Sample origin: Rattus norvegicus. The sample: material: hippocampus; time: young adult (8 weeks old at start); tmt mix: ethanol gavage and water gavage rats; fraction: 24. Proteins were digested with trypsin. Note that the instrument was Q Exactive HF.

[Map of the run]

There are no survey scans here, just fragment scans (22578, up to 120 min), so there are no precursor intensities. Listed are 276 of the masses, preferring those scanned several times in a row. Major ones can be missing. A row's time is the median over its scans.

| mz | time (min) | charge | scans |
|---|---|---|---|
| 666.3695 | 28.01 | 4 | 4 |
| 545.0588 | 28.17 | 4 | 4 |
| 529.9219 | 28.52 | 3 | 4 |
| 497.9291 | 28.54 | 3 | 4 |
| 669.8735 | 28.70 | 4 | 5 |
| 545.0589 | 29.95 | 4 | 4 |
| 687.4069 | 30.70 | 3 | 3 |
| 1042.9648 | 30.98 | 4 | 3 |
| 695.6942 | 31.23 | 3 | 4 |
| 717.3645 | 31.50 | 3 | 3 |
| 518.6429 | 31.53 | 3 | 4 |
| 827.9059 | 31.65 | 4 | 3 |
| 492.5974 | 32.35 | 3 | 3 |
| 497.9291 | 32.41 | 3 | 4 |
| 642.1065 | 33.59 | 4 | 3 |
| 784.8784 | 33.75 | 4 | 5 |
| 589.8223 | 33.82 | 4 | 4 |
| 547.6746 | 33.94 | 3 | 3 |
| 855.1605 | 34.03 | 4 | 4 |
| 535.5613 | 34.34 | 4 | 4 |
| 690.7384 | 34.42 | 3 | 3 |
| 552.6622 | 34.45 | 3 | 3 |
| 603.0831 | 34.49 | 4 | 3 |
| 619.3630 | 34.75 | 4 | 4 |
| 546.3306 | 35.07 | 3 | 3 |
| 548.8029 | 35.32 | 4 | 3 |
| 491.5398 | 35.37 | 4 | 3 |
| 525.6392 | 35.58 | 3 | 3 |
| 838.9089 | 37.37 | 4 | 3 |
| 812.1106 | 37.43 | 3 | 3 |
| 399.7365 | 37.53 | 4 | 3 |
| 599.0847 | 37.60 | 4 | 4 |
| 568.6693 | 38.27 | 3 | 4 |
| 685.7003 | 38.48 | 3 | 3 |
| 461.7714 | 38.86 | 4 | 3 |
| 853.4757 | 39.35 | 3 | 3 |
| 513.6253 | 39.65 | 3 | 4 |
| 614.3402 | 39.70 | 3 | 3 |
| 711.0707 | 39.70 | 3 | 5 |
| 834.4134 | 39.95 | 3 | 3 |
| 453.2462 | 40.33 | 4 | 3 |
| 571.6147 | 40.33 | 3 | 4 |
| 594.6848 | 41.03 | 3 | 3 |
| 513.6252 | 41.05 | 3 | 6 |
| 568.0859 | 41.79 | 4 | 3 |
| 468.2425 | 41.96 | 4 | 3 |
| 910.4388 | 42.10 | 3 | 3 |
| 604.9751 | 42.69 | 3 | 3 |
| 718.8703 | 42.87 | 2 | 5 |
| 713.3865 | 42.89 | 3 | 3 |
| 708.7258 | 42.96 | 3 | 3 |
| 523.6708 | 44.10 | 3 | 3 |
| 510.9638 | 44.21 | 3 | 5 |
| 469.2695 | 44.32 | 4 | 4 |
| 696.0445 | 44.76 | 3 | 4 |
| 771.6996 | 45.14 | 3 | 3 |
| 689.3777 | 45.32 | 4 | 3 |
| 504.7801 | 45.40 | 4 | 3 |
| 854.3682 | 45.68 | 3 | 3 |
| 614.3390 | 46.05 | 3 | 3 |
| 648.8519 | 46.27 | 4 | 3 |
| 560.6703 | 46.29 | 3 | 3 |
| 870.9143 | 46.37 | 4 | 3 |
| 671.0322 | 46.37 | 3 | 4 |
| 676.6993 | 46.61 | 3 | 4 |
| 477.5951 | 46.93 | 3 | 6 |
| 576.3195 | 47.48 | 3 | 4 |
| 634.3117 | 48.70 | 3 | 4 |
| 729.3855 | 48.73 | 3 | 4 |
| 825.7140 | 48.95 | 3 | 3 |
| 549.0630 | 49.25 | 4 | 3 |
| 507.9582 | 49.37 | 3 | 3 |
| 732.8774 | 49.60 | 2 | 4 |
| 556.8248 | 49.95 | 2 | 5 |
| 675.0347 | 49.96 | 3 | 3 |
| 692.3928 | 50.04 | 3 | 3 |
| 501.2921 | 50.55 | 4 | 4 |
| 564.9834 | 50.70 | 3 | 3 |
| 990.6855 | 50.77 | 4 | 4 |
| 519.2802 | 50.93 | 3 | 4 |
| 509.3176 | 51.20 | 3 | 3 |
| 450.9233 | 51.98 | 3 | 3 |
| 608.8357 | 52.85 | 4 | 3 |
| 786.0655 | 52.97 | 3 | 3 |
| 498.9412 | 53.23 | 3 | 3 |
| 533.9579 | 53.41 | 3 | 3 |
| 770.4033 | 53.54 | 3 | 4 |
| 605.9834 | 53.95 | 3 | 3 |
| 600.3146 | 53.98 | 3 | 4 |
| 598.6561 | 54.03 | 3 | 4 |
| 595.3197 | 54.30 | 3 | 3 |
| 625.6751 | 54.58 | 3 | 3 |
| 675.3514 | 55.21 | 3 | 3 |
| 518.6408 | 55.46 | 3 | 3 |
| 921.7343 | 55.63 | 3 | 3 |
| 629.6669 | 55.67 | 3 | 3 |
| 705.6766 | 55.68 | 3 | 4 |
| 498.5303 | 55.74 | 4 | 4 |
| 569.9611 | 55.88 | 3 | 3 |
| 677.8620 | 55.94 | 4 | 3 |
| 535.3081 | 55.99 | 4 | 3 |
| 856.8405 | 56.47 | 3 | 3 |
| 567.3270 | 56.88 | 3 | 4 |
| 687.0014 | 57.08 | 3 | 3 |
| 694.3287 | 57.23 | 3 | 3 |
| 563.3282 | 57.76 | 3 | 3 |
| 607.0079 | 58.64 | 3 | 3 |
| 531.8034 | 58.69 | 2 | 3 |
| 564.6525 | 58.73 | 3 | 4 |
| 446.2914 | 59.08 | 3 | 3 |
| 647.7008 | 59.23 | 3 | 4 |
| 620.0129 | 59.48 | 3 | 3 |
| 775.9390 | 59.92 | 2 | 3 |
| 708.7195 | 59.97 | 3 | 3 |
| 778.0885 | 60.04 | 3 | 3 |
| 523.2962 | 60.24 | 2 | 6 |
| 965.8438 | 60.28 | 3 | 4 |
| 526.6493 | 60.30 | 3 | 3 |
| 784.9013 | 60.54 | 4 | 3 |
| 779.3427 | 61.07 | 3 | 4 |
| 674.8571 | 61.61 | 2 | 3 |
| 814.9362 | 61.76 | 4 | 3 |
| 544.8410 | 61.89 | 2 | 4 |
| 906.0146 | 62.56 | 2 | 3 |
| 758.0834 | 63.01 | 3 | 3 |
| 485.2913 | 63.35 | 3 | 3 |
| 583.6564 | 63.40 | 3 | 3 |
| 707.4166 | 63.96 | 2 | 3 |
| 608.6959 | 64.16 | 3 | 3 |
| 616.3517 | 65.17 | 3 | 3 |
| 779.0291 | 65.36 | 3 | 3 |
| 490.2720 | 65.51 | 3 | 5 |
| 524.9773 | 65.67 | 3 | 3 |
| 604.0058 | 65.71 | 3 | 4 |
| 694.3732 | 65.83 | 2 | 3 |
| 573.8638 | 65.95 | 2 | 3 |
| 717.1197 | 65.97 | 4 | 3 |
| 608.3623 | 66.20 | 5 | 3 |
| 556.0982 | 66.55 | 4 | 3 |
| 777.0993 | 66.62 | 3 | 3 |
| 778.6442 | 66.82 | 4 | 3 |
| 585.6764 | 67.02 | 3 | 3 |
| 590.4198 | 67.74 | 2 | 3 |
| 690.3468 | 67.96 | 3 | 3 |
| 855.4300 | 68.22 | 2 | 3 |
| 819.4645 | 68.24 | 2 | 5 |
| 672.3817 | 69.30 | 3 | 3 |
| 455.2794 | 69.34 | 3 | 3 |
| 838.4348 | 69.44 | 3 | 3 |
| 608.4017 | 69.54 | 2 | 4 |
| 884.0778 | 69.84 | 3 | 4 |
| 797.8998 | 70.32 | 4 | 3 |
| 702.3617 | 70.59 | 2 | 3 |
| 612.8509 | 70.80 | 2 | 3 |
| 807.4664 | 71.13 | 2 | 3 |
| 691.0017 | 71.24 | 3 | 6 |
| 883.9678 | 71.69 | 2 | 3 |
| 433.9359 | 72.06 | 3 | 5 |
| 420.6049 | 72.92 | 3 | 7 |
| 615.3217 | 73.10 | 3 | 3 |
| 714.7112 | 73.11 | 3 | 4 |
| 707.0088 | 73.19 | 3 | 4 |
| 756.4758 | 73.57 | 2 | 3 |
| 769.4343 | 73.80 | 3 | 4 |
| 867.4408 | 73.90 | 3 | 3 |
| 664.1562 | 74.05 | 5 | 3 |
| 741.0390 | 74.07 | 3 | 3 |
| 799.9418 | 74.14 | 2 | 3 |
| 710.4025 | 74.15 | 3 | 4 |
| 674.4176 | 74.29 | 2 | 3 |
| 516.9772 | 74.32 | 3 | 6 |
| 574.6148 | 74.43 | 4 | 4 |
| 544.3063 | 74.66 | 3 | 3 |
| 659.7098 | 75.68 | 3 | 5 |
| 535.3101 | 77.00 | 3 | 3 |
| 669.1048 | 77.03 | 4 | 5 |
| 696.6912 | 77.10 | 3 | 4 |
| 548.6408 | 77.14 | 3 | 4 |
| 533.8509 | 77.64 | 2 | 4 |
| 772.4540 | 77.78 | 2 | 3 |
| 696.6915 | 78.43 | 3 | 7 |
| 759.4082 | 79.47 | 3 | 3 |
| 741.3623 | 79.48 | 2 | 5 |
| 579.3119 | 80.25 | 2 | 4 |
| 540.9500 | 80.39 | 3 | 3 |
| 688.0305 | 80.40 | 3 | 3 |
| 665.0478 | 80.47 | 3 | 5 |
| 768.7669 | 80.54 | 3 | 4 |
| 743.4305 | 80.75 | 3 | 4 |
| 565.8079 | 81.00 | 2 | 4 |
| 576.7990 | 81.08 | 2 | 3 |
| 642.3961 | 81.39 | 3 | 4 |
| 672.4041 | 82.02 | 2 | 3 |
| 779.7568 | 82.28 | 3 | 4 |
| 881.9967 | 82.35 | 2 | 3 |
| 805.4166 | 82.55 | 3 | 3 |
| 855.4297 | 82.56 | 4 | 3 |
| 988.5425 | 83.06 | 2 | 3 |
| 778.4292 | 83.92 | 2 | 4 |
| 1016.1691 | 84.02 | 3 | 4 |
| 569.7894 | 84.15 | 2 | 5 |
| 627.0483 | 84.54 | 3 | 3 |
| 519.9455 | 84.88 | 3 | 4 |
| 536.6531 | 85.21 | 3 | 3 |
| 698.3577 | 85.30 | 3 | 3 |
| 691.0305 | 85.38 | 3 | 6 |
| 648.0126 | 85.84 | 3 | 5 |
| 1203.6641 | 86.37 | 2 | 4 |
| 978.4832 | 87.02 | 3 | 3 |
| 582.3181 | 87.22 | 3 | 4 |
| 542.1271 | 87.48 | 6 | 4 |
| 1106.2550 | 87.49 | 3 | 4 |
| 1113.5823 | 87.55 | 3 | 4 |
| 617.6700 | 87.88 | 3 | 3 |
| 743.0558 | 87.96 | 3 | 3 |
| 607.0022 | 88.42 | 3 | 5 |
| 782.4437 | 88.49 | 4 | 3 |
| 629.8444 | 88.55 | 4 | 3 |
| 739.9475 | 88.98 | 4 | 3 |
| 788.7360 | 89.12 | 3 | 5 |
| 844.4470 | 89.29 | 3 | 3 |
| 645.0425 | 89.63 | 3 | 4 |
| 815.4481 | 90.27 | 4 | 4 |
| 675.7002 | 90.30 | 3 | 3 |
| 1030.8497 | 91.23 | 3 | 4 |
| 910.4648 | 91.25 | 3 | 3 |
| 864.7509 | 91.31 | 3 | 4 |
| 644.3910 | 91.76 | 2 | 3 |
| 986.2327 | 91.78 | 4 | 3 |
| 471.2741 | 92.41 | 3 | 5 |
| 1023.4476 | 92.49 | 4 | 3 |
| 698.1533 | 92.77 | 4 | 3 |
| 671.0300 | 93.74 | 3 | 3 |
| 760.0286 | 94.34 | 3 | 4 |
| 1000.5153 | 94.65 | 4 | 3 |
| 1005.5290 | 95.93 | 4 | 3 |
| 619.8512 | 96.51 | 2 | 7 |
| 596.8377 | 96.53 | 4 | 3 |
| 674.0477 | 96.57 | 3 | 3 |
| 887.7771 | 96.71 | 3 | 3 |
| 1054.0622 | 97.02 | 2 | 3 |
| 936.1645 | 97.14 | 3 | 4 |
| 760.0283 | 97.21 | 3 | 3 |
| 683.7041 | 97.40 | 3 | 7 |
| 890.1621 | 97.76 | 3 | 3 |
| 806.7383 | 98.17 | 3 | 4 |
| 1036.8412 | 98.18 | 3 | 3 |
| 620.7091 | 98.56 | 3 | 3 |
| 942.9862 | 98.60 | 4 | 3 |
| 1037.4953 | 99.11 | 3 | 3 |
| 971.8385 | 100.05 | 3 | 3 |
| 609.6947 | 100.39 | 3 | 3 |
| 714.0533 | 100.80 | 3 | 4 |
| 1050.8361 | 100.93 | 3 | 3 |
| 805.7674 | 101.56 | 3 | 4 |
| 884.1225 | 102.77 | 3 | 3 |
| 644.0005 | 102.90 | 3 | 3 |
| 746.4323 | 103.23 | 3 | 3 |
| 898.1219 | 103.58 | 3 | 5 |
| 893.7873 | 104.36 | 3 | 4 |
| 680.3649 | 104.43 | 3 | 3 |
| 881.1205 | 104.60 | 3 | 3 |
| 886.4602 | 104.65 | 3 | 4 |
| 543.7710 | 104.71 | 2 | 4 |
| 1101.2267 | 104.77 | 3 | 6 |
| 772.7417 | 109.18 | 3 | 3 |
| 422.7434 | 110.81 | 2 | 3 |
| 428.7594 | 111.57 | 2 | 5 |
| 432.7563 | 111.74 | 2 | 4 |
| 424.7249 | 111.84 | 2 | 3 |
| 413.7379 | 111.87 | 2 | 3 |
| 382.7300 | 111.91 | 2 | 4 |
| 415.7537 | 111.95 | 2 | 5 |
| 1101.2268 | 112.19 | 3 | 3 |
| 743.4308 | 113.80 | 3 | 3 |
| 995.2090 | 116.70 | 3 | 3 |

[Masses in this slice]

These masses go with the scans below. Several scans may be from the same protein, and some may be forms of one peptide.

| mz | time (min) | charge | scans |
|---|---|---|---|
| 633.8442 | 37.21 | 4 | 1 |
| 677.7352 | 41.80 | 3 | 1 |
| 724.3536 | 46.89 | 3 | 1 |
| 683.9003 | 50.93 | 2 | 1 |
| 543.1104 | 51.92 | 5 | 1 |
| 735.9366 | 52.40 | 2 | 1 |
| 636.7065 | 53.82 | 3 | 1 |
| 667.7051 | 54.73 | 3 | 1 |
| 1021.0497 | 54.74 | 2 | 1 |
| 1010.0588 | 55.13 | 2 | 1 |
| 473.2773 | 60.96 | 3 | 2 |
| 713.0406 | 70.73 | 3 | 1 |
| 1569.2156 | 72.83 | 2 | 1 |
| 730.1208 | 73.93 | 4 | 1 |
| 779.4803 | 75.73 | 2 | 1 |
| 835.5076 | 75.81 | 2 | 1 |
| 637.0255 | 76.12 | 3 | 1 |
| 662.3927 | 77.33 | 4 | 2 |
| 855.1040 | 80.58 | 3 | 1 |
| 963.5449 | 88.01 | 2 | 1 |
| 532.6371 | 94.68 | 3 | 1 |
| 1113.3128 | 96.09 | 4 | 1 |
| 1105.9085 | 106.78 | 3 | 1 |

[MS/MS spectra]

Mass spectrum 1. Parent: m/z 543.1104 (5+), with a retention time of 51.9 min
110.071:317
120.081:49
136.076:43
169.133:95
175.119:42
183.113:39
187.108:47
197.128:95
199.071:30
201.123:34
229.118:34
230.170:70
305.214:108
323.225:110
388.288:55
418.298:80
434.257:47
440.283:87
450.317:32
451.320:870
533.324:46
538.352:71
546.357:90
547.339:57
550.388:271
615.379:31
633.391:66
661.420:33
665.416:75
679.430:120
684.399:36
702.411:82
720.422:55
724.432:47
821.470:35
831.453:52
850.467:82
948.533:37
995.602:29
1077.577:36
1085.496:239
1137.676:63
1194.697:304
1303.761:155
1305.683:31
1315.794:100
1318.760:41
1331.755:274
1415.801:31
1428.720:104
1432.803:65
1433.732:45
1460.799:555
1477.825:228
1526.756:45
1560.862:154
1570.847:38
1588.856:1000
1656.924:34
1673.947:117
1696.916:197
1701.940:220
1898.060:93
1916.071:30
Ion assignments:
110.071 → imm(H)
305.214 → cleaved tag
451.320 → y1+
550.388 → y2+
665.416 → y3+
995.602 → b3+
1137.676 → b5+
1194.697 → b6+
1303.761 → a7+
1331.755 → b7+
1432.803 → a8+
1460.799 → b8+
1560.862 → a9+
1570.847 → b9-H2O+
1588.856 → b9+
1673.947 → a10+
1701.940 → b10+
1898.060 → b12-H2O+
1916.071 → b12+
Top hit: [+304.2071]-K[+304.2071]EEAAGHEQILTMDVK[+304.2071] - 98%

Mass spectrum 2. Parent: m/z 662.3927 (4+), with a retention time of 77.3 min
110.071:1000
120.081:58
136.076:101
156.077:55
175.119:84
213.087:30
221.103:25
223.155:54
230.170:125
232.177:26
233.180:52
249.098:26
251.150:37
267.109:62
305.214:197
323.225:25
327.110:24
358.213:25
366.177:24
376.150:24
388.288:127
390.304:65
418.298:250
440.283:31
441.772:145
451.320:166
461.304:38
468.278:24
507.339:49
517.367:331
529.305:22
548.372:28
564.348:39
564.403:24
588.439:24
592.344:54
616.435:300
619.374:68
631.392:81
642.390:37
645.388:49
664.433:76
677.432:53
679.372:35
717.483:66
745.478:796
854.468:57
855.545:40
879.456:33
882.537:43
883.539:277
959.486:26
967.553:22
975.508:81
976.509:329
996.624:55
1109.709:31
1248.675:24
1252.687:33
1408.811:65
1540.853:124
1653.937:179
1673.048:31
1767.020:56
Ion assignments:
110.071 → imm(H)
120.081 → imm(F)
175.119 → y1+
223.155 → internal-HI-CO
249.098 → internal-EH-H2O
251.150 → internal-HI
267.109 → internal-EH
305.214 → cleaved tag
358.213 → internal-PLF
366.177 → internal-VEH
390.304 → a1+
418.298 → b1+
441.772 → b5++
517.367 → b2+
564.348 → internal-MK[+304.2071]
588.439 → a3+
616.435 → b3+
631.392 → y5+
677.432 → internal-IMK[+304.2071]
717.483 → a4+
745.478 → b4+
882.537 → b5+
975.508 → y8+
Top hit: [+304.2071]-IVVEHIIMK[+304.2071]PSC[+57.0215]PLFVR - 99%

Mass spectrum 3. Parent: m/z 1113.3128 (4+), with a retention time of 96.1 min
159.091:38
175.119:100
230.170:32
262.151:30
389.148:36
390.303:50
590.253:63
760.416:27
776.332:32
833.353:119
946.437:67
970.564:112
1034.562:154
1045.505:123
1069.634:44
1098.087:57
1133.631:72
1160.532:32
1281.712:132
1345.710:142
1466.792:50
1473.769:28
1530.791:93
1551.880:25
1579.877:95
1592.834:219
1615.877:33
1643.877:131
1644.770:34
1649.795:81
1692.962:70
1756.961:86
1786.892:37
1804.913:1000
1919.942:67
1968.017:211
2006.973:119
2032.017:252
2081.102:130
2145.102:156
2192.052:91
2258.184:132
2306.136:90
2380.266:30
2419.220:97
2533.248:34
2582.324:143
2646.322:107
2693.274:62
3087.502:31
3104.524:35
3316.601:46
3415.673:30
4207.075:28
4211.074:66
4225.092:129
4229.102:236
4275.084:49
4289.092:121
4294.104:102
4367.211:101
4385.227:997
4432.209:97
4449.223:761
Ion assignments:
159.091 → imm(W)
175.119 → y1+
389.148 → internal-LC[+57.0215]D
390.303 → a1+
590.253 → y5+
760.416 → internal-DPDK[+304.2071]
776.332 → y6+
833.353 → y7+
946.437 → y8+
970.564 → b6-CH4SO+
1034.562 → b6+
1045.505 → y9+
1069.634 → b7-CH4SO+
1133.631 → b7+
1160.532 → y10+
1281.712 → b9-CH4SO+
1345.710 → b9+
1466.792 → b11-CH4SO+
1473.769 → b10+
1530.791 → b11+
1579.877 → b12-CH4SO+
1592.834 → y11+
1615.877 → a12+
1643.877 → b12+
1692.962 → b13-CH4SO+
1756.961 → b13+
1786.892 → y13-H2O+
1804.913 → y13+
1919.942 → y14+
1968.017 → b15-CH4SO+
2006.973 → y15+
2032.017 → b15+
2081.102 → b16-CH4SO+
2145.102 → b16+
2258.184 → b17+
2306.136 → y17+
2380.266 → b18-CH4SO+
2419.220 → y18+
2582.324 → b20-CH4SO+
2646.322 → b20+
3087.502 → y24-H2O+
Top hit: [+304.2071]-IM[+15.9949]RPTDVPDQGLLC[+57.0215]DLLWSDPDK[+304.2071]DVLGWGENDR - 99%

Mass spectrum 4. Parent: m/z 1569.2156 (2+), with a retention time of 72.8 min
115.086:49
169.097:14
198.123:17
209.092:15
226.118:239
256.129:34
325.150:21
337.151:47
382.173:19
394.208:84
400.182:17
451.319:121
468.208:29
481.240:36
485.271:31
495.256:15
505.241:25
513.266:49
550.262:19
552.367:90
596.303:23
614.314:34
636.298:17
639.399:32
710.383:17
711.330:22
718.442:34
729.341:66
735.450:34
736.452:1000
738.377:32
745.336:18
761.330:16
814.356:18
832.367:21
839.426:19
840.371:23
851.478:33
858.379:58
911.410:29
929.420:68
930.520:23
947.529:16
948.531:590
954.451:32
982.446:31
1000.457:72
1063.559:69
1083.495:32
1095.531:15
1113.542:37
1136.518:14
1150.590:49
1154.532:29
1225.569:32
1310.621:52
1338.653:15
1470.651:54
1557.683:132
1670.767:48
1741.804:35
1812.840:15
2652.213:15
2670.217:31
Ion assignments:
169.097 → internal-PA
198.123 → internal-PQ-CO
226.118 → internal-PQ
256.129 → internal-PAS
394.208 → internal-PQPA
400.182 → internal-PASSG
451.319 → y1+
468.208 → b4+
481.240 → internal-PQPAS
513.266 → internal-PASSGL
552.367 → y2+
636.298 → b6+
639.399 → y3+
718.442 → y4-H2O+
736.452 → y4+
851.478 → y5+
930.520 → y6-H2O+
948.531 → y6+
1063.559 → y7+
1150.590 → y8+
1310.621 → y9+
1470.651 → y10+
1557.683 → y11+
1670.767 → y12+
1741.804 → y13+
1812.840 → y14+
2652.213 → y23-H2O+
2670.217 → y23+
Top hit: [+42.0106]-AEPQPASSGLTDEAALSC[+57.0215]C[+57.0215]SDPDPSTK[+304.2071] - 99%

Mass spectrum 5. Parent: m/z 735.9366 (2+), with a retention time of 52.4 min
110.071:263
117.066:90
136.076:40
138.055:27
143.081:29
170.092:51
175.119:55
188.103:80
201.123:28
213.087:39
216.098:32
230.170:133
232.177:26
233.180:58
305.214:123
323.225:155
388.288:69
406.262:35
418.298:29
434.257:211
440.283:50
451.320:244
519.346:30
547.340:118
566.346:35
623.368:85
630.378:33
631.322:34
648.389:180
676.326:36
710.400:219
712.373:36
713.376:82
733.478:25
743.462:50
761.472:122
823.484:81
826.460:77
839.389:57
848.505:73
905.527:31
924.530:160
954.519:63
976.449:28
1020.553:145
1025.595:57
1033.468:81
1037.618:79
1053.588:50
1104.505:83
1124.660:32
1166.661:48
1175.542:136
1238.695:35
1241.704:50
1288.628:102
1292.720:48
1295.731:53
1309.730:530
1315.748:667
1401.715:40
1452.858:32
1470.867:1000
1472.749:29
Ion assignments:
305.214 → cleaved tag
406.262 → a1+
434.257 → b1+
451.320 → y1+
519.346 → a2+
547.340 → b2+
566.346 → y2+
623.368 → y3+
630.378 → b3-H2O+
648.389 → b3+
710.400 → y4+
733.478 → a4+
743.462 → b4-H2O+
761.472 → b4+
823.484 → y5+
848.505 → b5+
905.527 → b6+
924.530 → y6+
1020.553 → b7+
1037.618 → y7+
1470.867 → precursor+
Top hit: [+304.2071]-EITISGDK[+304.2071] - 99%

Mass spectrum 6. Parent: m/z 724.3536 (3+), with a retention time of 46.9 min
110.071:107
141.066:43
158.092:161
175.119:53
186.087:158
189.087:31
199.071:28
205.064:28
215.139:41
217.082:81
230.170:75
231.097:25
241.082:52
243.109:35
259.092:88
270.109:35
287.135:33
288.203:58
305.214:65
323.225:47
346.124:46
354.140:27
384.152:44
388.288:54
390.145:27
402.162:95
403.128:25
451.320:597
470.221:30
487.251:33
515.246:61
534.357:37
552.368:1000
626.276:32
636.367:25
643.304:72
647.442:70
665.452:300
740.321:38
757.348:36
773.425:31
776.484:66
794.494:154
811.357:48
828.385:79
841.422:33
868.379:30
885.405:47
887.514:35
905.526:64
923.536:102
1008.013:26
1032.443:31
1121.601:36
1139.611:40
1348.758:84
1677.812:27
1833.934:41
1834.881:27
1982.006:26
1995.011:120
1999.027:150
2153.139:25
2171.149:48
Ion assignments:
158.092 → a2+
186.087 → b2+
189.087 → internal-TD-CO
199.071 → internal-TD-H2O
215.139 → internal-LT
217.082 → internal-TD
231.097 → internal-EE-CO
241.082 → internal-EE-H2O
243.109 → internal-QN
259.092 → internal-EE
270.109 → b3-NH3+
287.135 → b3+
305.214 → cleaved tag
346.124 → internal-SEE
384.152 → b4-H2O+
390.145 → internal-NSGM
402.162 → b4+
451.320 → y1+
487.251 → a5+
515.246 → b5+
534.357 → y2-H2O+
552.368 → y2+
626.276 → b6-NH3+
643.304 → b6+
647.442 → y3-H2O+
665.452 → y3+
740.321 → b7-NH3+
757.348 → b7+
776.484 → y4-H2O+
794.494 → y4+
905.526 → y5-H2O+
923.536 → y5+
1032.443 → b10+
1121.601 → y7-H2O+
1139.611 → y7+
Top hit: NATDLQNSGMSEEELTK[+304.2071] - 99%

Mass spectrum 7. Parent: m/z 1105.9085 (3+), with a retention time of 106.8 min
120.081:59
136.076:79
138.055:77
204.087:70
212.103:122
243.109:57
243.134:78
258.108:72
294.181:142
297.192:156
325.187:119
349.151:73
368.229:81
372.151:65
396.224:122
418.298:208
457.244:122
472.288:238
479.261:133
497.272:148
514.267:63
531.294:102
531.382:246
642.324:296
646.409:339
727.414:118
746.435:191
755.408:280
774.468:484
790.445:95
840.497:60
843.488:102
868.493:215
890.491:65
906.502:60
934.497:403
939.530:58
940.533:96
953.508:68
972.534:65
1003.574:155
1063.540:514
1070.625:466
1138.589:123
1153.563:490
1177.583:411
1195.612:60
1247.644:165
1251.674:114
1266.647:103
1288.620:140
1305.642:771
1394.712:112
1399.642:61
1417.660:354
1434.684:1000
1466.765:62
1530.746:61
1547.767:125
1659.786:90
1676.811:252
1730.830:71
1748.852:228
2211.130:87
Ion assignments:
120.081 → imm(F)
472.288 → y4+
746.435 → b4+
890.491 → b6+
1003.574 → b7+
1153.563 → y10+
1247.644 → b9+
1266.647 → y11+
1394.712 → b10+
1466.765 → y13+
Top hit: [+304.2071]-NDLVSGIDEFLDQVTVLPPGEWDPSIR - 90%

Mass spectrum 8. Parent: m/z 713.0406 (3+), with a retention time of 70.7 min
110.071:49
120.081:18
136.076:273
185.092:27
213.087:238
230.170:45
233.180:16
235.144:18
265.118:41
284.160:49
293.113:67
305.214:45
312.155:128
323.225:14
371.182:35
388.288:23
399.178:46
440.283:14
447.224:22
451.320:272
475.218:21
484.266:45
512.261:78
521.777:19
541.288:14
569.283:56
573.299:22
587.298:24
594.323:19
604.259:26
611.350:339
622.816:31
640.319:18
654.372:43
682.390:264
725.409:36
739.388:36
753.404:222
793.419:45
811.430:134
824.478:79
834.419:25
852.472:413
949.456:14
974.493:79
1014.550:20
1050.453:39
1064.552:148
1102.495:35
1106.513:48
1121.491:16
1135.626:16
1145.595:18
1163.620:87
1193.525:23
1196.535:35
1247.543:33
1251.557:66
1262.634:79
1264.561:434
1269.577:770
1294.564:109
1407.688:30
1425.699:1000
Ion assignments:
110.071 → imm(H)
120.081 → imm(F)
136.076 → imm(Y)
305.214 → cleaved tag
312.155 → internal-VPD
371.182 → a4+
399.178 → b4+
451.320 → y1+
475.218 → internal-PDVY
484.266 → a5+
512.261 → b5+
541.288 → a6+
569.283 → b6+
594.323 → y2-NH3+
604.259 → internal-PDVYE
611.350 → y2+
682.390 → y3+
725.409 → a8+
753.404 → b8+
793.419 → y4-H2O+
811.430 → y4+
824.478 → a9+
852.472 → b9+
974.493 → y5+
1064.552 → b11+
1135.626 → a12+
1163.620 → b12+
Top hit: GFGHIGIAVPDVYEAC[+57.0215]K[+304.2071] - 99%

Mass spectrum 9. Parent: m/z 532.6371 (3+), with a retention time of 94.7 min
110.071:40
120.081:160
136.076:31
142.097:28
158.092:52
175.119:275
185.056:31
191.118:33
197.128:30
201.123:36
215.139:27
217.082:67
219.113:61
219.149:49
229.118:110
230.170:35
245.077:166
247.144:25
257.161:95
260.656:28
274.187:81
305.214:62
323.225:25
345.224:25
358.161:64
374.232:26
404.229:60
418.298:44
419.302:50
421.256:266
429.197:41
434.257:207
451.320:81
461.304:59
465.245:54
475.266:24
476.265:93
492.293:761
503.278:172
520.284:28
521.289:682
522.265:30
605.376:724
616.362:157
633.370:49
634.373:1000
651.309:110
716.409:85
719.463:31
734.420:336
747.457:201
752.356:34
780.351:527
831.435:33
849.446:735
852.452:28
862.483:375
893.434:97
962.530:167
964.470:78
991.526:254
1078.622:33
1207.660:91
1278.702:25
Ion assignments:
120.081 → imm(F)
158.092 → y1-NH3+
175.119 → y1+
191.118 → internal-AF-CO
201.123 → internal-SL
217.082 → internal-DE-CO
219.113 → internal-AF
219.149 → internal-FV-CO
229.118 → internal-LD
245.077 → internal-DE
247.144 → internal-FV
257.161 → y2-NH3+
274.187 → y2+
305.214 → cleaved tag
358.161 → internal-LDE
404.229 → y3-NH3+
421.256 → y3+
429.197 → internal-DELA
434.257 → b1+
475.266 → y4-NH3+
492.293 → y4+
503.278 → b2-H2O+
521.289 → b2+
605.376 → y5+
616.362 → b3-H2O+
634.373 → b3+
716.409 → y6-H2O+
719.463 → a4+
734.420 → y6+
747.457 → b4+
831.435 → y7-H2O+
849.446 → y7+
862.483 → b5+
962.530 → y8+
991.526 → b6+
Top hit: [+304.2071]-ESLLDELAFVR - 99%

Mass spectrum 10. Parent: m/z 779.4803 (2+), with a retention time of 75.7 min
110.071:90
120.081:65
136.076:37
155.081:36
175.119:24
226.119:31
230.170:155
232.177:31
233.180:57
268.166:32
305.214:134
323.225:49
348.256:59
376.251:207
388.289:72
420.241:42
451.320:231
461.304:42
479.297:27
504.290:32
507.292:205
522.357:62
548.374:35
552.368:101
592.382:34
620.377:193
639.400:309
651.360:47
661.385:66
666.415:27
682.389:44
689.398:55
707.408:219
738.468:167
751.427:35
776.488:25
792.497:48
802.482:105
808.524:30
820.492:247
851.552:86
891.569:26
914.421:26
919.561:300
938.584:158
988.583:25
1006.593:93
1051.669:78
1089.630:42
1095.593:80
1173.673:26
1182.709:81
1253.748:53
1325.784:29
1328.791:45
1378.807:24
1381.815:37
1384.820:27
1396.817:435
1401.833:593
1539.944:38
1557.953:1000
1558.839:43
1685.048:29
Ion assignments:
305.214 → cleaved tag
348.256 → a1+
376.251 → b1+
451.320 → y1+
479.297 → a2+
507.292 → b2+
552.368 → y2+
592.382 → a3+
620.377 → b3+
639.400 → y3+
689.398 → b4-H2O+
707.408 → b4+
738.468 → y4+
792.497 → a5+
802.482 → b5-H2O+
820.492 → b5+
851.552 → y5+
891.569 → a6+
919.561 → b6+
938.584 → y6+
988.583 → b7-H2O+
1006.593 → b7+
1051.669 → y7+
1089.630 → b8-H2O+
1182.709 → y8+
1557.953 → precursor+
Top hit: [+304.2071]-AMLSLVSTK[+304.2071] - 99%

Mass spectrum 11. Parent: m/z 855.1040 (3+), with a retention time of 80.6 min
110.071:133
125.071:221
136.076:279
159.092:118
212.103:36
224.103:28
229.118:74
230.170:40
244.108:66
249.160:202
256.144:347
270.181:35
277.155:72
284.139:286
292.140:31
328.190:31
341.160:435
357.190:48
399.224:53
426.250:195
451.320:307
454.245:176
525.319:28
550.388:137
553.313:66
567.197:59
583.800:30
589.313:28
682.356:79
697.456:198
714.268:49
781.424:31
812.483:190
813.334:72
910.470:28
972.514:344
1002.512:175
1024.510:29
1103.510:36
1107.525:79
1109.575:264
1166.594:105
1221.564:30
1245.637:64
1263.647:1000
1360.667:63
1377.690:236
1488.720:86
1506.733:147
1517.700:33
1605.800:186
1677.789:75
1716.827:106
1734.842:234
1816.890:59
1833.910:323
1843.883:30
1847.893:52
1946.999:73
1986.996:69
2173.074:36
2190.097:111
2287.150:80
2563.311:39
Ion assignments:
110.071 → imm(H)
136.076 → imm(Y)
159.092 → imm(W)
212.103 → internal-NP
229.118 → internal-VE
244.108 → internal-WG
249.160 → a2+
256.144 → internal-PW-CO
270.181 → internal-GIV
277.155 → b2+
284.139 → internal-PW
292.140 → internal-PGH
341.160 → internal-PWG
357.190 → internal-WGI
399.224 → internal-GIVE
451.320 → y1+
454.245 → internal-PWGI
550.388 → y2+
553.313 → internal-PWGIV
567.197 → internal-PGHC[+57.0215]D
583.800 → y7++
682.356 → internal-PWGIVE
697.456 → y3+
714.268 → internal-PGHC[+57.0215]DF
812.483 → y4+
972.514 → y5+
1002.512 → y15++
1109.575 → y6+
1166.594 → y7+
1245.637 → y8-H2O+
1263.647 → y8+
1360.667 → y9-NH3+
1377.690 → y9+
1488.720 → y10-H2O+
1506.733 → y10+
1605.800 → y11+
1716.827 → y12-H2O+
1734.842 → y12+
1816.890 → y13-NH3+
1833.910 → y13+
1946.999 → y14+
1986.996 → y15-NH3+
2173.074 → y16-NH3+
2190.097 → y16+
2287.150 → y17+
2563.311 → precursor+
Top hit: LYPWGIVEVENPGHC[+57.0215]DFVK[+304.2071] - 99%

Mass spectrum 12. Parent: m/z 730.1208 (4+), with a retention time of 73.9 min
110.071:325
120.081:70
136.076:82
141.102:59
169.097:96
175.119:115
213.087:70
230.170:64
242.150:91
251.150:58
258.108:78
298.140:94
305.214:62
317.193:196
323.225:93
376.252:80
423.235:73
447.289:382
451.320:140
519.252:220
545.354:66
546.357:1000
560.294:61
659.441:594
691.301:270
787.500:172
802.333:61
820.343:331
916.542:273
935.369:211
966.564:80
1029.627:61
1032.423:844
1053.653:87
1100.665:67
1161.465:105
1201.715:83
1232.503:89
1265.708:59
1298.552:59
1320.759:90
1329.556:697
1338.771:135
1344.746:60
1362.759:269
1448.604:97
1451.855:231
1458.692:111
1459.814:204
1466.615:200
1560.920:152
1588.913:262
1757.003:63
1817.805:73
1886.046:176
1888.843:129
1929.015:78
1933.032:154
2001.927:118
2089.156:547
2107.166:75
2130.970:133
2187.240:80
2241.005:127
Ion assignments:
110.071 → imm(H)
141.102 → internal-PA-CO
169.097 → internal-PA
175.119 → y1+
213.087 → internal-PD
242.150 → internal-LQ
251.150 → internal-HL
258.108 → internal-QE
298.140 → internal-PAE
305.214 → cleaved tag
317.193 → y3+
376.252 → b1+
423.235 → internal-LATH
447.289 → b2+
519.252 → y5+
546.357 → b3+
659.441 → b4+
691.301 → y7+
787.500 → b5+
802.333 → y8-H2O+
820.343 → y8+
916.542 → b6+
935.369 → y9+
1029.627 → b7+
1032.423 → y10+
1100.665 → b8+
1161.465 → y11+
1201.715 → b9+
1232.503 → y12+
1320.759 → b10-H2O+
1329.556 → y13+
1338.771 → b10+
1448.604 → y14-H2O+
1451.855 → b11+
1466.615 → y14+
1560.920 → a12+
1588.913 → b12+
1757.003 → b14+
1817.805 → y17+
1886.046 → b15+
1888.843 → y18+
2001.927 → y19+
2130.970 → y20+
2241.005 → y21-H2O+
Top hit: [+304.2071]-AAVLQELATHLHPAEPDEGDSDAAR - 99%

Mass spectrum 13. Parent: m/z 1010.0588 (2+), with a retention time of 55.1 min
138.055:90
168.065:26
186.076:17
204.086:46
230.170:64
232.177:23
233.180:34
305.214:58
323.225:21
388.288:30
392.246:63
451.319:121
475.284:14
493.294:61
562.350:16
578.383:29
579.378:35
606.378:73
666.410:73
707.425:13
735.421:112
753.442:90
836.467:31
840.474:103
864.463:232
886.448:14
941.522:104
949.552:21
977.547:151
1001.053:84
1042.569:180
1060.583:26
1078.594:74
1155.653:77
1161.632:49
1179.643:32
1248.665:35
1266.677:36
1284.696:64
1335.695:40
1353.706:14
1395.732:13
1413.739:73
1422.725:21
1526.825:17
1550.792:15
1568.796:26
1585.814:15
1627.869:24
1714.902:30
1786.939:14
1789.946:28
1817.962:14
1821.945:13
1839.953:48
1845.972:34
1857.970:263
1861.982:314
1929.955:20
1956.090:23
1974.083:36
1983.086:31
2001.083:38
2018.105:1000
Ion assignments:
305.214 → cleaved tag
392.246 → b1+
451.319 → y1+
475.284 → b2-H2O+
493.294 → b2+
562.350 → y2-NH3+
578.383 → a3+
579.378 → y2+
606.378 → b3+
666.410 → y3+
707.425 → a4+
735.421 → b4+
753.442 → y4+
836.467 → a5+
840.474 → y5+
864.463 → b5+
941.522 → y6+
949.552 → a6+
977.547 → b6+
1001.053 → precursor-H2O++
1042.569 → y7+
1060.583 → b7-H2O+
1078.594 → b7+
1155.653 → y8+
1161.632 → b8-H2O+
1179.643 → b8+
1248.665 → b9-H2O+
1266.677 → b9+
1284.696 → y9+
1335.695 → b10-H2O+
1353.706 → b10+
1395.732 → y10-H2O+
1413.739 → y10+
1422.725 → b11-H2O+
1526.825 → y11+
1550.792 → b12-H2O+
1568.796 → b12+
1627.869 → y12+
Top hit: [+304.2071]-STIEEITTSSSQK[+304.2071] - 99%

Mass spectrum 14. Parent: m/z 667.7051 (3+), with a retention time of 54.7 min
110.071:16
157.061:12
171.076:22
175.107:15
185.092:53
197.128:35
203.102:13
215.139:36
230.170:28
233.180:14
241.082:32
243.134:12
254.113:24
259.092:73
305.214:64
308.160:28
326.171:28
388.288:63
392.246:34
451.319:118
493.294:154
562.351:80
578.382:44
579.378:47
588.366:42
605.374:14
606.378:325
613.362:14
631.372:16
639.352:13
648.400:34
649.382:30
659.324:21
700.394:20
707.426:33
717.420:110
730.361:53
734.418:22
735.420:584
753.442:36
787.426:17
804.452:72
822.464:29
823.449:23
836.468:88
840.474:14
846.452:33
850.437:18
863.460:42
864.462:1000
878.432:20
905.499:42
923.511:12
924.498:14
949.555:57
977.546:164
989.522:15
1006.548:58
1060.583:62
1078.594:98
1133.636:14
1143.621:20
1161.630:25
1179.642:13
Relative to scan 13, this peptide measures about 18.01 Da lighter. Shared peaks include that scan's b4+, b5+, b6+, b7+, y1+, y2+, y4+ and y5+. Moved by the same mass: scan 13's b8+ to 1161.630, y6+ to 923.511.
Ion assignments:
171.076 → internal-T[-18.0106]S
185.092 → internal-TT[-18.0106]
197.128 → internal-TI-H2O
215.139 → internal-TI
241.082 → internal-EE-H2O
243.134 → internal-IE
259.092 → internal-EE
305.214 → cleaved tag
392.246 → b1+
451.319 → y1+
493.294 → b2+
562.351 → y2-NH3+
578.382 → a3+
579.378 → y2+
588.366 → b3-H2O+
606.378 → b3+
648.400 → y3-H2O+
649.382 → y3-NH3+
707.426 → a4+
735.420 → b4+
753.442 → y4+
822.464 → y5-H2O+
823.449 → y5-NH3+
836.468 → a5+
840.474 → y5+
846.452 → b5-H2O+
864.462 → b5+
905.499 → y6-H2O+
923.511 → y6+
949.555 → a6+
977.546 → b6+
1006.548 → y7-H2O+
1060.583 → b7-H2O+
1078.594 → b7+
1133.636 → a8+
1143.621 → b8-H2O+
1161.630 → b8+
Top hit: [+304.2071]-STIEEITT[-18.0106]SSSQK[+304.2071] - 75%; alternatively [+304.2071]-STIEEITTS[-18.0106]SSQK[+304.2071] - 15%
The peaks do not settle the modification site.

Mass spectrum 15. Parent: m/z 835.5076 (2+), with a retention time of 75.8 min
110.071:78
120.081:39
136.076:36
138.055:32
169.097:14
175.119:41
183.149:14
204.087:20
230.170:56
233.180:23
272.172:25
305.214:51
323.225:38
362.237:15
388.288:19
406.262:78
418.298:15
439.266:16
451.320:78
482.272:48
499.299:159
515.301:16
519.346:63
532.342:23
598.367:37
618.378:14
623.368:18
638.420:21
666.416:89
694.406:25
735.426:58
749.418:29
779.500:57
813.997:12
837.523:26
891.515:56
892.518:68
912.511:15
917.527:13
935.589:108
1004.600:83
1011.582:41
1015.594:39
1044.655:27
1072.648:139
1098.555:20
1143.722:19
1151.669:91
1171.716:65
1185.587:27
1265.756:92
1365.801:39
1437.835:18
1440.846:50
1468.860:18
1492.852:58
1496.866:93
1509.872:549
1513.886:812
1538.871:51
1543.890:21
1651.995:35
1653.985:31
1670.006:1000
Ion assignments:
110.071 → imm(H)
120.081 → imm(F)
175.119 → y1+
305.214 → cleaved tag
406.262 → b1+
482.272 → y5-NH3+
499.299 → y5+
519.346 → b2+
598.367 → y6+
638.420 → a3+
666.416 → b3+
735.426 → y7+
779.500 → b4+
891.515 → y9+
935.589 → b6+
1004.600 → y10+
1044.655 → a7+
1072.648 → b7+
1143.722 → a8+
1151.669 → y11+
1171.716 → b8+
1670.006 → precursor+
Top hit: [+304.2071]-TLFIGVHVPLGGR - 99%

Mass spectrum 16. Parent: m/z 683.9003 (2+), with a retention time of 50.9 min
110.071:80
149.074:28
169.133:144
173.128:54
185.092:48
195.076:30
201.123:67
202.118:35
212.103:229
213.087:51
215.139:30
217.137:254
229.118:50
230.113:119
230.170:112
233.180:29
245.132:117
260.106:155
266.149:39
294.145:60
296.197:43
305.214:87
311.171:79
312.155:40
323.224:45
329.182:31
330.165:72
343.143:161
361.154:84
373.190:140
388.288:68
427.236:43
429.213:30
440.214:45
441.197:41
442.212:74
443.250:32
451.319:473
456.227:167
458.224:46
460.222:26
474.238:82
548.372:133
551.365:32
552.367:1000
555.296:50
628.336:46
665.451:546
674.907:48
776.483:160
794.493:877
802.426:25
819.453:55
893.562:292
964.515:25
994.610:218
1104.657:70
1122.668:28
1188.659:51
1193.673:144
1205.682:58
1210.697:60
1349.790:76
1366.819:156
Ion assignments:
173.128 → internal-TV-CO
201.123 → internal-TV
202.118 → internal-QT-CO
212.103 → internal-QT-H2O
215.139 → internal-IT
217.137 → a2+
229.118 → internal-VE
230.113 → internal-QT
245.132 → b2+
260.106 → internal-MQ
305.214 → cleaved tag
311.171 → internal-QTV-H2O
312.155 → internal-TVE-H2O
329.182 → internal-QTV
330.165 → internal-TVE
343.143 → internal-MQT-H2O
361.154 → internal-MQT
373.190 → b3+
443.250 → internal-TVEI
451.319 → y1+
456.227 → b4-H2O+
458.224 → internal-QTVE
460.222 → internal-MQTV
474.238 → b4+
552.367 → y2+
555.296 → b5-H2O+
665.451 → y3+
776.483 → y4-H2O+
794.493 → y4+
893.562 → y5+
994.610 → y6+
1104.657 → y7-H2O+
1122.668 → y7+
Top hit: IMQTVEITK[+304.2071] - 99%

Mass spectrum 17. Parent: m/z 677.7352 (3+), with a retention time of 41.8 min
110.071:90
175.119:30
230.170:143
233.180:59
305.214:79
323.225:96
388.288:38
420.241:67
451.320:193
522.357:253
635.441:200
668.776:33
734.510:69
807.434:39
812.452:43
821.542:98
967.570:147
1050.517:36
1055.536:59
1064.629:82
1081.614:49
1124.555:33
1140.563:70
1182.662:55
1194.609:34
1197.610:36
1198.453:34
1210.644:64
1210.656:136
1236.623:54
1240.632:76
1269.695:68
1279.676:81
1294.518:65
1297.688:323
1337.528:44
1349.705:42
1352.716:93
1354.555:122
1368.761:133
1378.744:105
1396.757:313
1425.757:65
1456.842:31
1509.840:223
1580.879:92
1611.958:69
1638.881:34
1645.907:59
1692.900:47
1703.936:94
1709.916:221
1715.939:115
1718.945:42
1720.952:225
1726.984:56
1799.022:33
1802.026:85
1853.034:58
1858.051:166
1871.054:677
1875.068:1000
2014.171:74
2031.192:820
Ion assignments:
305.214 → cleaved tag
420.241 → b1+
451.320 → y1+
522.357 → y2+
635.441 → y3+
734.510 → y4+
821.542 → y5+
967.570 → b3+
1064.629 → y7+
1081.614 → b4+
1182.662 → a5+
1210.656 → b5+
1269.695 → a6+
1279.676 → b6-H2O+
1297.688 → b6+
1368.761 → a7+
1378.744 → b7-H2O+
1396.757 → b7+
1509.840 → b8+
1580.879 → b9+
1611.958 → y9+
2031.192 → precursor+
Top hit: [+304.2071]-DK[+304.2071]DNESVIAK[+304.2071] - 99%

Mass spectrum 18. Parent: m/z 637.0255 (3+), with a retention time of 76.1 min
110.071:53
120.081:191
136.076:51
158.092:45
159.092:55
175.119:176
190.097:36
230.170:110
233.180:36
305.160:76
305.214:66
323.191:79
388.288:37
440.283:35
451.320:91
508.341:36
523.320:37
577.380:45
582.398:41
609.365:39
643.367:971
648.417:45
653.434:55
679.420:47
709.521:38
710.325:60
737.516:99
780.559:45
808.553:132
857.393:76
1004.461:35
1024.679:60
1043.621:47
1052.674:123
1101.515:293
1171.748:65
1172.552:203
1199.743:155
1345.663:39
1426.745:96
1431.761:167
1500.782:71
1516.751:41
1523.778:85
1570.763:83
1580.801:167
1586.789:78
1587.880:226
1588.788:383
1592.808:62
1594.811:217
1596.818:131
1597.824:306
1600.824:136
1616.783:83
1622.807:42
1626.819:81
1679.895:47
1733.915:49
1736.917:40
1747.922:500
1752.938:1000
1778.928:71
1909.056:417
Ion assignments:
120.081 → imm(F)
158.092 → y1-NH3+
159.092 → imm(W)
175.119 → y1+
305.160 → y2-NH3+
305.214 → cleaved tag
709.521 → a1+
710.325 → y5+
737.516 → b1+
780.559 → a2+
808.553 → b2+
857.393 → y6+
1004.461 → y7+
1024.679 → a4+
1052.674 → b4+
1101.515 → y8+
1171.748 → a5+
1172.552 → y9+
1199.743 → b5+
1587.880 → b8+
1909.056 → precursor+
Top hit: [+304.2071]-K[+304.2071]APFFWSDFR - 99%

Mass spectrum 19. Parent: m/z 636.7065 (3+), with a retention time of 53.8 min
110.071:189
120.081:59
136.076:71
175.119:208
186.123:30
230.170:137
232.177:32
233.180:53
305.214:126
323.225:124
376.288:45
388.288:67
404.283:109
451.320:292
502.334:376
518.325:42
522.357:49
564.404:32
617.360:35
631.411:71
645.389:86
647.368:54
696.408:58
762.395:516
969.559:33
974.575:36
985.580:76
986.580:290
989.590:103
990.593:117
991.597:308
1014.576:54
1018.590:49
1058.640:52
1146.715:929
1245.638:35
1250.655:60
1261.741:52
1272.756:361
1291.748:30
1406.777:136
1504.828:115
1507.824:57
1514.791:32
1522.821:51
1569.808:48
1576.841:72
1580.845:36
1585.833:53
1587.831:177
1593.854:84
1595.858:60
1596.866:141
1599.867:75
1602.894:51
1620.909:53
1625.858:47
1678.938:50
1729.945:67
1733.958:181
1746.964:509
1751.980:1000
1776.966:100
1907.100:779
Ion assignments:
175.119 → y1+
305.214 → cleaved tag
376.288 → a1+
404.283 → b1+
502.334 → y4+
518.325 → b2+
617.360 → y5+
645.389 → internal-DPK[+304.2071]
647.368 → b3+
762.395 → b4+
1146.715 → y7+
1261.741 → y8+
1291.748 → b6+
1406.777 → b7+
1504.828 → y10+
1507.824 → b8+
1602.894 → b9-H2O+
1620.909 → b9+
Top hit: [+304.2071]-VNEDPK[+304.2071]DTLLR - 99%

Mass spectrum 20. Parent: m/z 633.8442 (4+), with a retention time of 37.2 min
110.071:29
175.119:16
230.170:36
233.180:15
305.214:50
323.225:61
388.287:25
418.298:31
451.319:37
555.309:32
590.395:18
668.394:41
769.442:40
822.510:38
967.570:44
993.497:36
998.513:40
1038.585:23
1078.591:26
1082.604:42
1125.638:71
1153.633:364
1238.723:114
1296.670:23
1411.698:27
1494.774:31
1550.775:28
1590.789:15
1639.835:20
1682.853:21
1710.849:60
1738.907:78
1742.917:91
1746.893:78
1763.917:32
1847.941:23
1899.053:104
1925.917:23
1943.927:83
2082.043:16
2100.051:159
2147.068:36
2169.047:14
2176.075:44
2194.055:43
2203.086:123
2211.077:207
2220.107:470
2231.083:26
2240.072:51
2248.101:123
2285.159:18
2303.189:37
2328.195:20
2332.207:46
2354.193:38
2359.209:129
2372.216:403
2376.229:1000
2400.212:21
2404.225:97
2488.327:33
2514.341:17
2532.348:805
Ion assignments:
305.214 → cleaved tag
451.319 → y1+
555.309 → b2+
590.395 → y2-NH3+
668.394 → b3+
769.442 → b4+
822.510 → y4+
1038.585 → y6+
1296.670 → y8+
1411.698 → y9+
1494.774 → b10+
1550.775 → y10-NH3+
1682.853 → a12+
1710.849 → b12+
1746.893 → y12-NH3+
1763.917 → y12+
1847.941 → y13-NH3+
2082.043 → b15+
2532.348 → precursor+
Top hit: [+304.2071]-SYLTPVRDEESESQRK[+304.2071] - 90%

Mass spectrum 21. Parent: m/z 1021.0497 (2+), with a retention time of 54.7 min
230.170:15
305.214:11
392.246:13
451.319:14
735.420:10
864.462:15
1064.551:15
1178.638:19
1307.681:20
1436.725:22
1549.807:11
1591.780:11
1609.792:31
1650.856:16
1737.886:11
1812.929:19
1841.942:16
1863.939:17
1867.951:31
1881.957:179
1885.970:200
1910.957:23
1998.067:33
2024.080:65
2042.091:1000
Ion assignments: none made
Top hit: no confident match

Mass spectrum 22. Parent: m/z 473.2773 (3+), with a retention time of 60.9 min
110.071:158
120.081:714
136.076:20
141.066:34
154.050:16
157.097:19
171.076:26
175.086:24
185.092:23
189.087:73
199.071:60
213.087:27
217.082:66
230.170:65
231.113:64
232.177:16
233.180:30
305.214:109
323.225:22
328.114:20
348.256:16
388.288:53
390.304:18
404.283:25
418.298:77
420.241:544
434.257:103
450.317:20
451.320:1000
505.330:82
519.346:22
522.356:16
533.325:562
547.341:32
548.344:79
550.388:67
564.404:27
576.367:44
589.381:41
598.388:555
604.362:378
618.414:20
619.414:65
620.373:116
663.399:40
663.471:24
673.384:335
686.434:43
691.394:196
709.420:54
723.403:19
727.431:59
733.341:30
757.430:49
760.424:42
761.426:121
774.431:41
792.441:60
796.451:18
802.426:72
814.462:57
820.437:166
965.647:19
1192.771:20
Ion assignments:
120.081 → imm(F)
189.087 → internal-SE-CO
199.071 → internal-SE-H2O
217.082 → internal-SE
305.214 → cleaved tag
420.241 → b1+
451.320 → y1+
505.330 → a2+
533.325 → b2+
576.367 → a3+
598.388 → y2+
604.362 → b3+
663.399 → a4+
673.384 → b4-H2O+
691.394 → b4+
709.420 → y3-H2O+
727.431 → y3+
792.441 → a5+
796.451 → y4-H2O+
802.426 → b5-H2O+
814.462 → y4+
820.437 → b5+
Top hit: [+304.2071]-DIASEFK[+304.2071] - 99%

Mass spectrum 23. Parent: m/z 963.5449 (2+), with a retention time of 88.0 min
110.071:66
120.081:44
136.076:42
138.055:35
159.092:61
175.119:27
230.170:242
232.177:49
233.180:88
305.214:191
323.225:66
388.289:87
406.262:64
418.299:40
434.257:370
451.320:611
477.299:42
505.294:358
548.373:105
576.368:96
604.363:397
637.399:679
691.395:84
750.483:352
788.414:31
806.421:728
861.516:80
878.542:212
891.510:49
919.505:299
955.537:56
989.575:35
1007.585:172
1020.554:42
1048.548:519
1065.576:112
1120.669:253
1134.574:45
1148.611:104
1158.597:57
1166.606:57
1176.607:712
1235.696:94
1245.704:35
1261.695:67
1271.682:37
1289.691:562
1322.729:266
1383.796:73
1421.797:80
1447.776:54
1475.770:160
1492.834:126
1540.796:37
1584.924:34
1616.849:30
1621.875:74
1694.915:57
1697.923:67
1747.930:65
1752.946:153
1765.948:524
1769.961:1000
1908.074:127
Ion assignments:
159.092 → imm(W)
305.214 → cleaved tag
406.262 → a1+
434.257 → b1+
451.320 → y1+
477.299 → a2+
505.294 → b2+
576.368 → a3+
604.363 → b3+
637.399 → y2+
691.395 → b4+
750.483 → y3+
788.414 → b5-H2O+
806.421 → b5+
861.516 → y4-NH3+
878.542 → y4+
891.510 → a6+
919.505 → b6+
989.575 → y5-H2O+
1007.585 → y5+
1020.554 → a7+
1048.548 → b7+
1120.669 → y6+
1148.611 → a8+
1158.597 → b8-H2O+
1176.607 → b8+
1235.696 → y7+
1261.695 → a9+
1271.682 → b9-H2O+
1289.691 → b9+
1322.729 → y8+
1421.797 → y9+
1447.776 → a10+
1475.770 → b10+
1492.834 → y10+
Top hit: [+304.2071]-EAVSDLEQLWK[+304.2071] - 99%

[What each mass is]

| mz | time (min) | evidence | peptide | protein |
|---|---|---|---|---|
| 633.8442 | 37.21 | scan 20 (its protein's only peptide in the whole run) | [+304.2071]-SYLTPVRDEESESQRK[+304.2071] | Ppp1r12a (rests on one peptide) |
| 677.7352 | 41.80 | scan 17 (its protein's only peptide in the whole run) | [+304.2071]-DK[+304.2071]DNESVIAK[+304.2071] | Tmf1 (rests on one peptide) |
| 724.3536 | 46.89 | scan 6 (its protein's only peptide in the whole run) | NATDLQNSGMSEEELTK[+304.2071] | Pex19 (rests on one peptide) |
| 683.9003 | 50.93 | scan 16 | IMQTVEITK[+304.2071] | Septin4 |
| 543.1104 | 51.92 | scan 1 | [+304.2071]-K[+304.2071]EEAAGHEQILTMDVK[+304.2071] | Kif3c |
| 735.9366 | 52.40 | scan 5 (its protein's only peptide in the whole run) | [+304.2071]-EITISGDK[+304.2071] | Gpld1 (rests on one peptide) |
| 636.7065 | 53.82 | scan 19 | [+304.2071]-VNEDPK[+304.2071]DTLLR | Kif3c |
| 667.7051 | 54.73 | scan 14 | [+304.2071]-STIEEITT[-18.0106]SSSQK[+304.2071] (site uncertain) | Ina |
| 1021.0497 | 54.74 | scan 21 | unknown | - |
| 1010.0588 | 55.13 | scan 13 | [+304.2071]-STIEEITTSSSQK[+304.2071] | Ina |
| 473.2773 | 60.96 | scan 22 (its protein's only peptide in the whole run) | [+304.2071]-DIASEFK[+304.2071] | Similar to RIKEN cDNA 5730596K20 (Predicted) (A6HZQ2) (rests on one peptide) |
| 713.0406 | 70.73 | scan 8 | GFGHIGIAVPDVYEAC[+57.0215]K[+304.2071] | Glo1 |
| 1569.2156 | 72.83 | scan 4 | [+42.0106]-AEPQPASSGLTDEAALSC[+57.0215]C[+57.0215]SDPDPSTK[+304.2071] | Glo1 |
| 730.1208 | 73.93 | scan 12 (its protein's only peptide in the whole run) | [+304.2071]-AAVLQELATHLHPAEPDEGDSDAAR | Lratd2 (rests on one peptide) |
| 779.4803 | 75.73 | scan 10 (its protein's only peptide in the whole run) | [+304.2071]-AMLSLVSTK[+304.2071] | Ptprg (rests on one peptide) |
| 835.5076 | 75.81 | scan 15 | [+304.2071]-TLFIGVHVPLGGR | Slc4a10 |
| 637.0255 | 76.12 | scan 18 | [+304.2071]-K[+304.2071]APFFWSDFR | Slc4a10 |
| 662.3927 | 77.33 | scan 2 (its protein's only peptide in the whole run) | [+304.2071]-IVVEHIIMK[+304.2071]PSC[+57.0215]PLFVR | Tmem33 (rests on one peptide) |
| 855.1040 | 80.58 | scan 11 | LYPWGIVEVENPGHC[+57.0215]DFVK[+304.2071] | Septin4 |
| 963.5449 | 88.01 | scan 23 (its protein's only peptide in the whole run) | [+304.2071]-EAVSDLEQLWK[+304.2071] | Signal recognition particle subunit SRP72 (A6JCW4) (rests on one peptide) |
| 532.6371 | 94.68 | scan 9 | [+304.2071]-ESLLDELAFVR | Ina |
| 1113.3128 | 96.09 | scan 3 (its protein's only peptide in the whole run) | [+304.2071]-IM[+15.9949]RPTDVPDQGLLC[+57.0215]DLLWSDPDK[+304.2071]DVLGWGENDR | Ppp1cc (rests on one peptide) |
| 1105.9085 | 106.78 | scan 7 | [+304.2071]-NDLVSGIDEFLDQVTVLPPGEWDPSIR | Slc4a10 |

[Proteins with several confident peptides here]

- Scans 1 and 19: 2 peptides of Kinesin-like protein KIF3C (Kif3c, O55165). These scans cover residues 23-38 and 373-383 of its 796 residues.
- Scans 4 and 8: 2 peptides of Lactoylglutathione lyase (Glo1, Q6P7Q4). These scans cover residues 2-28 and 124-140 of its 184 residues.
- Scans 7, 15 and 18: 3 peptides of Sodium-driven chloride bicarbonate exchanger (Slc4a10, Q80ZA5). These scans cover residues 47-59, 410-436 and 492-501 of its 1117 residues.
- Scans 9, 13 and 14: 2 peptides of Alpha-internexin (Ina, P23565). These scans cover residues 218-228 and 492-504 of its 505 residues.
- Scans 11 and 16: 2 peptides of Septin-4 (Septin4, A0A096MJN4). These scans cover residues 163-171 and 345-363 of its 459 residues.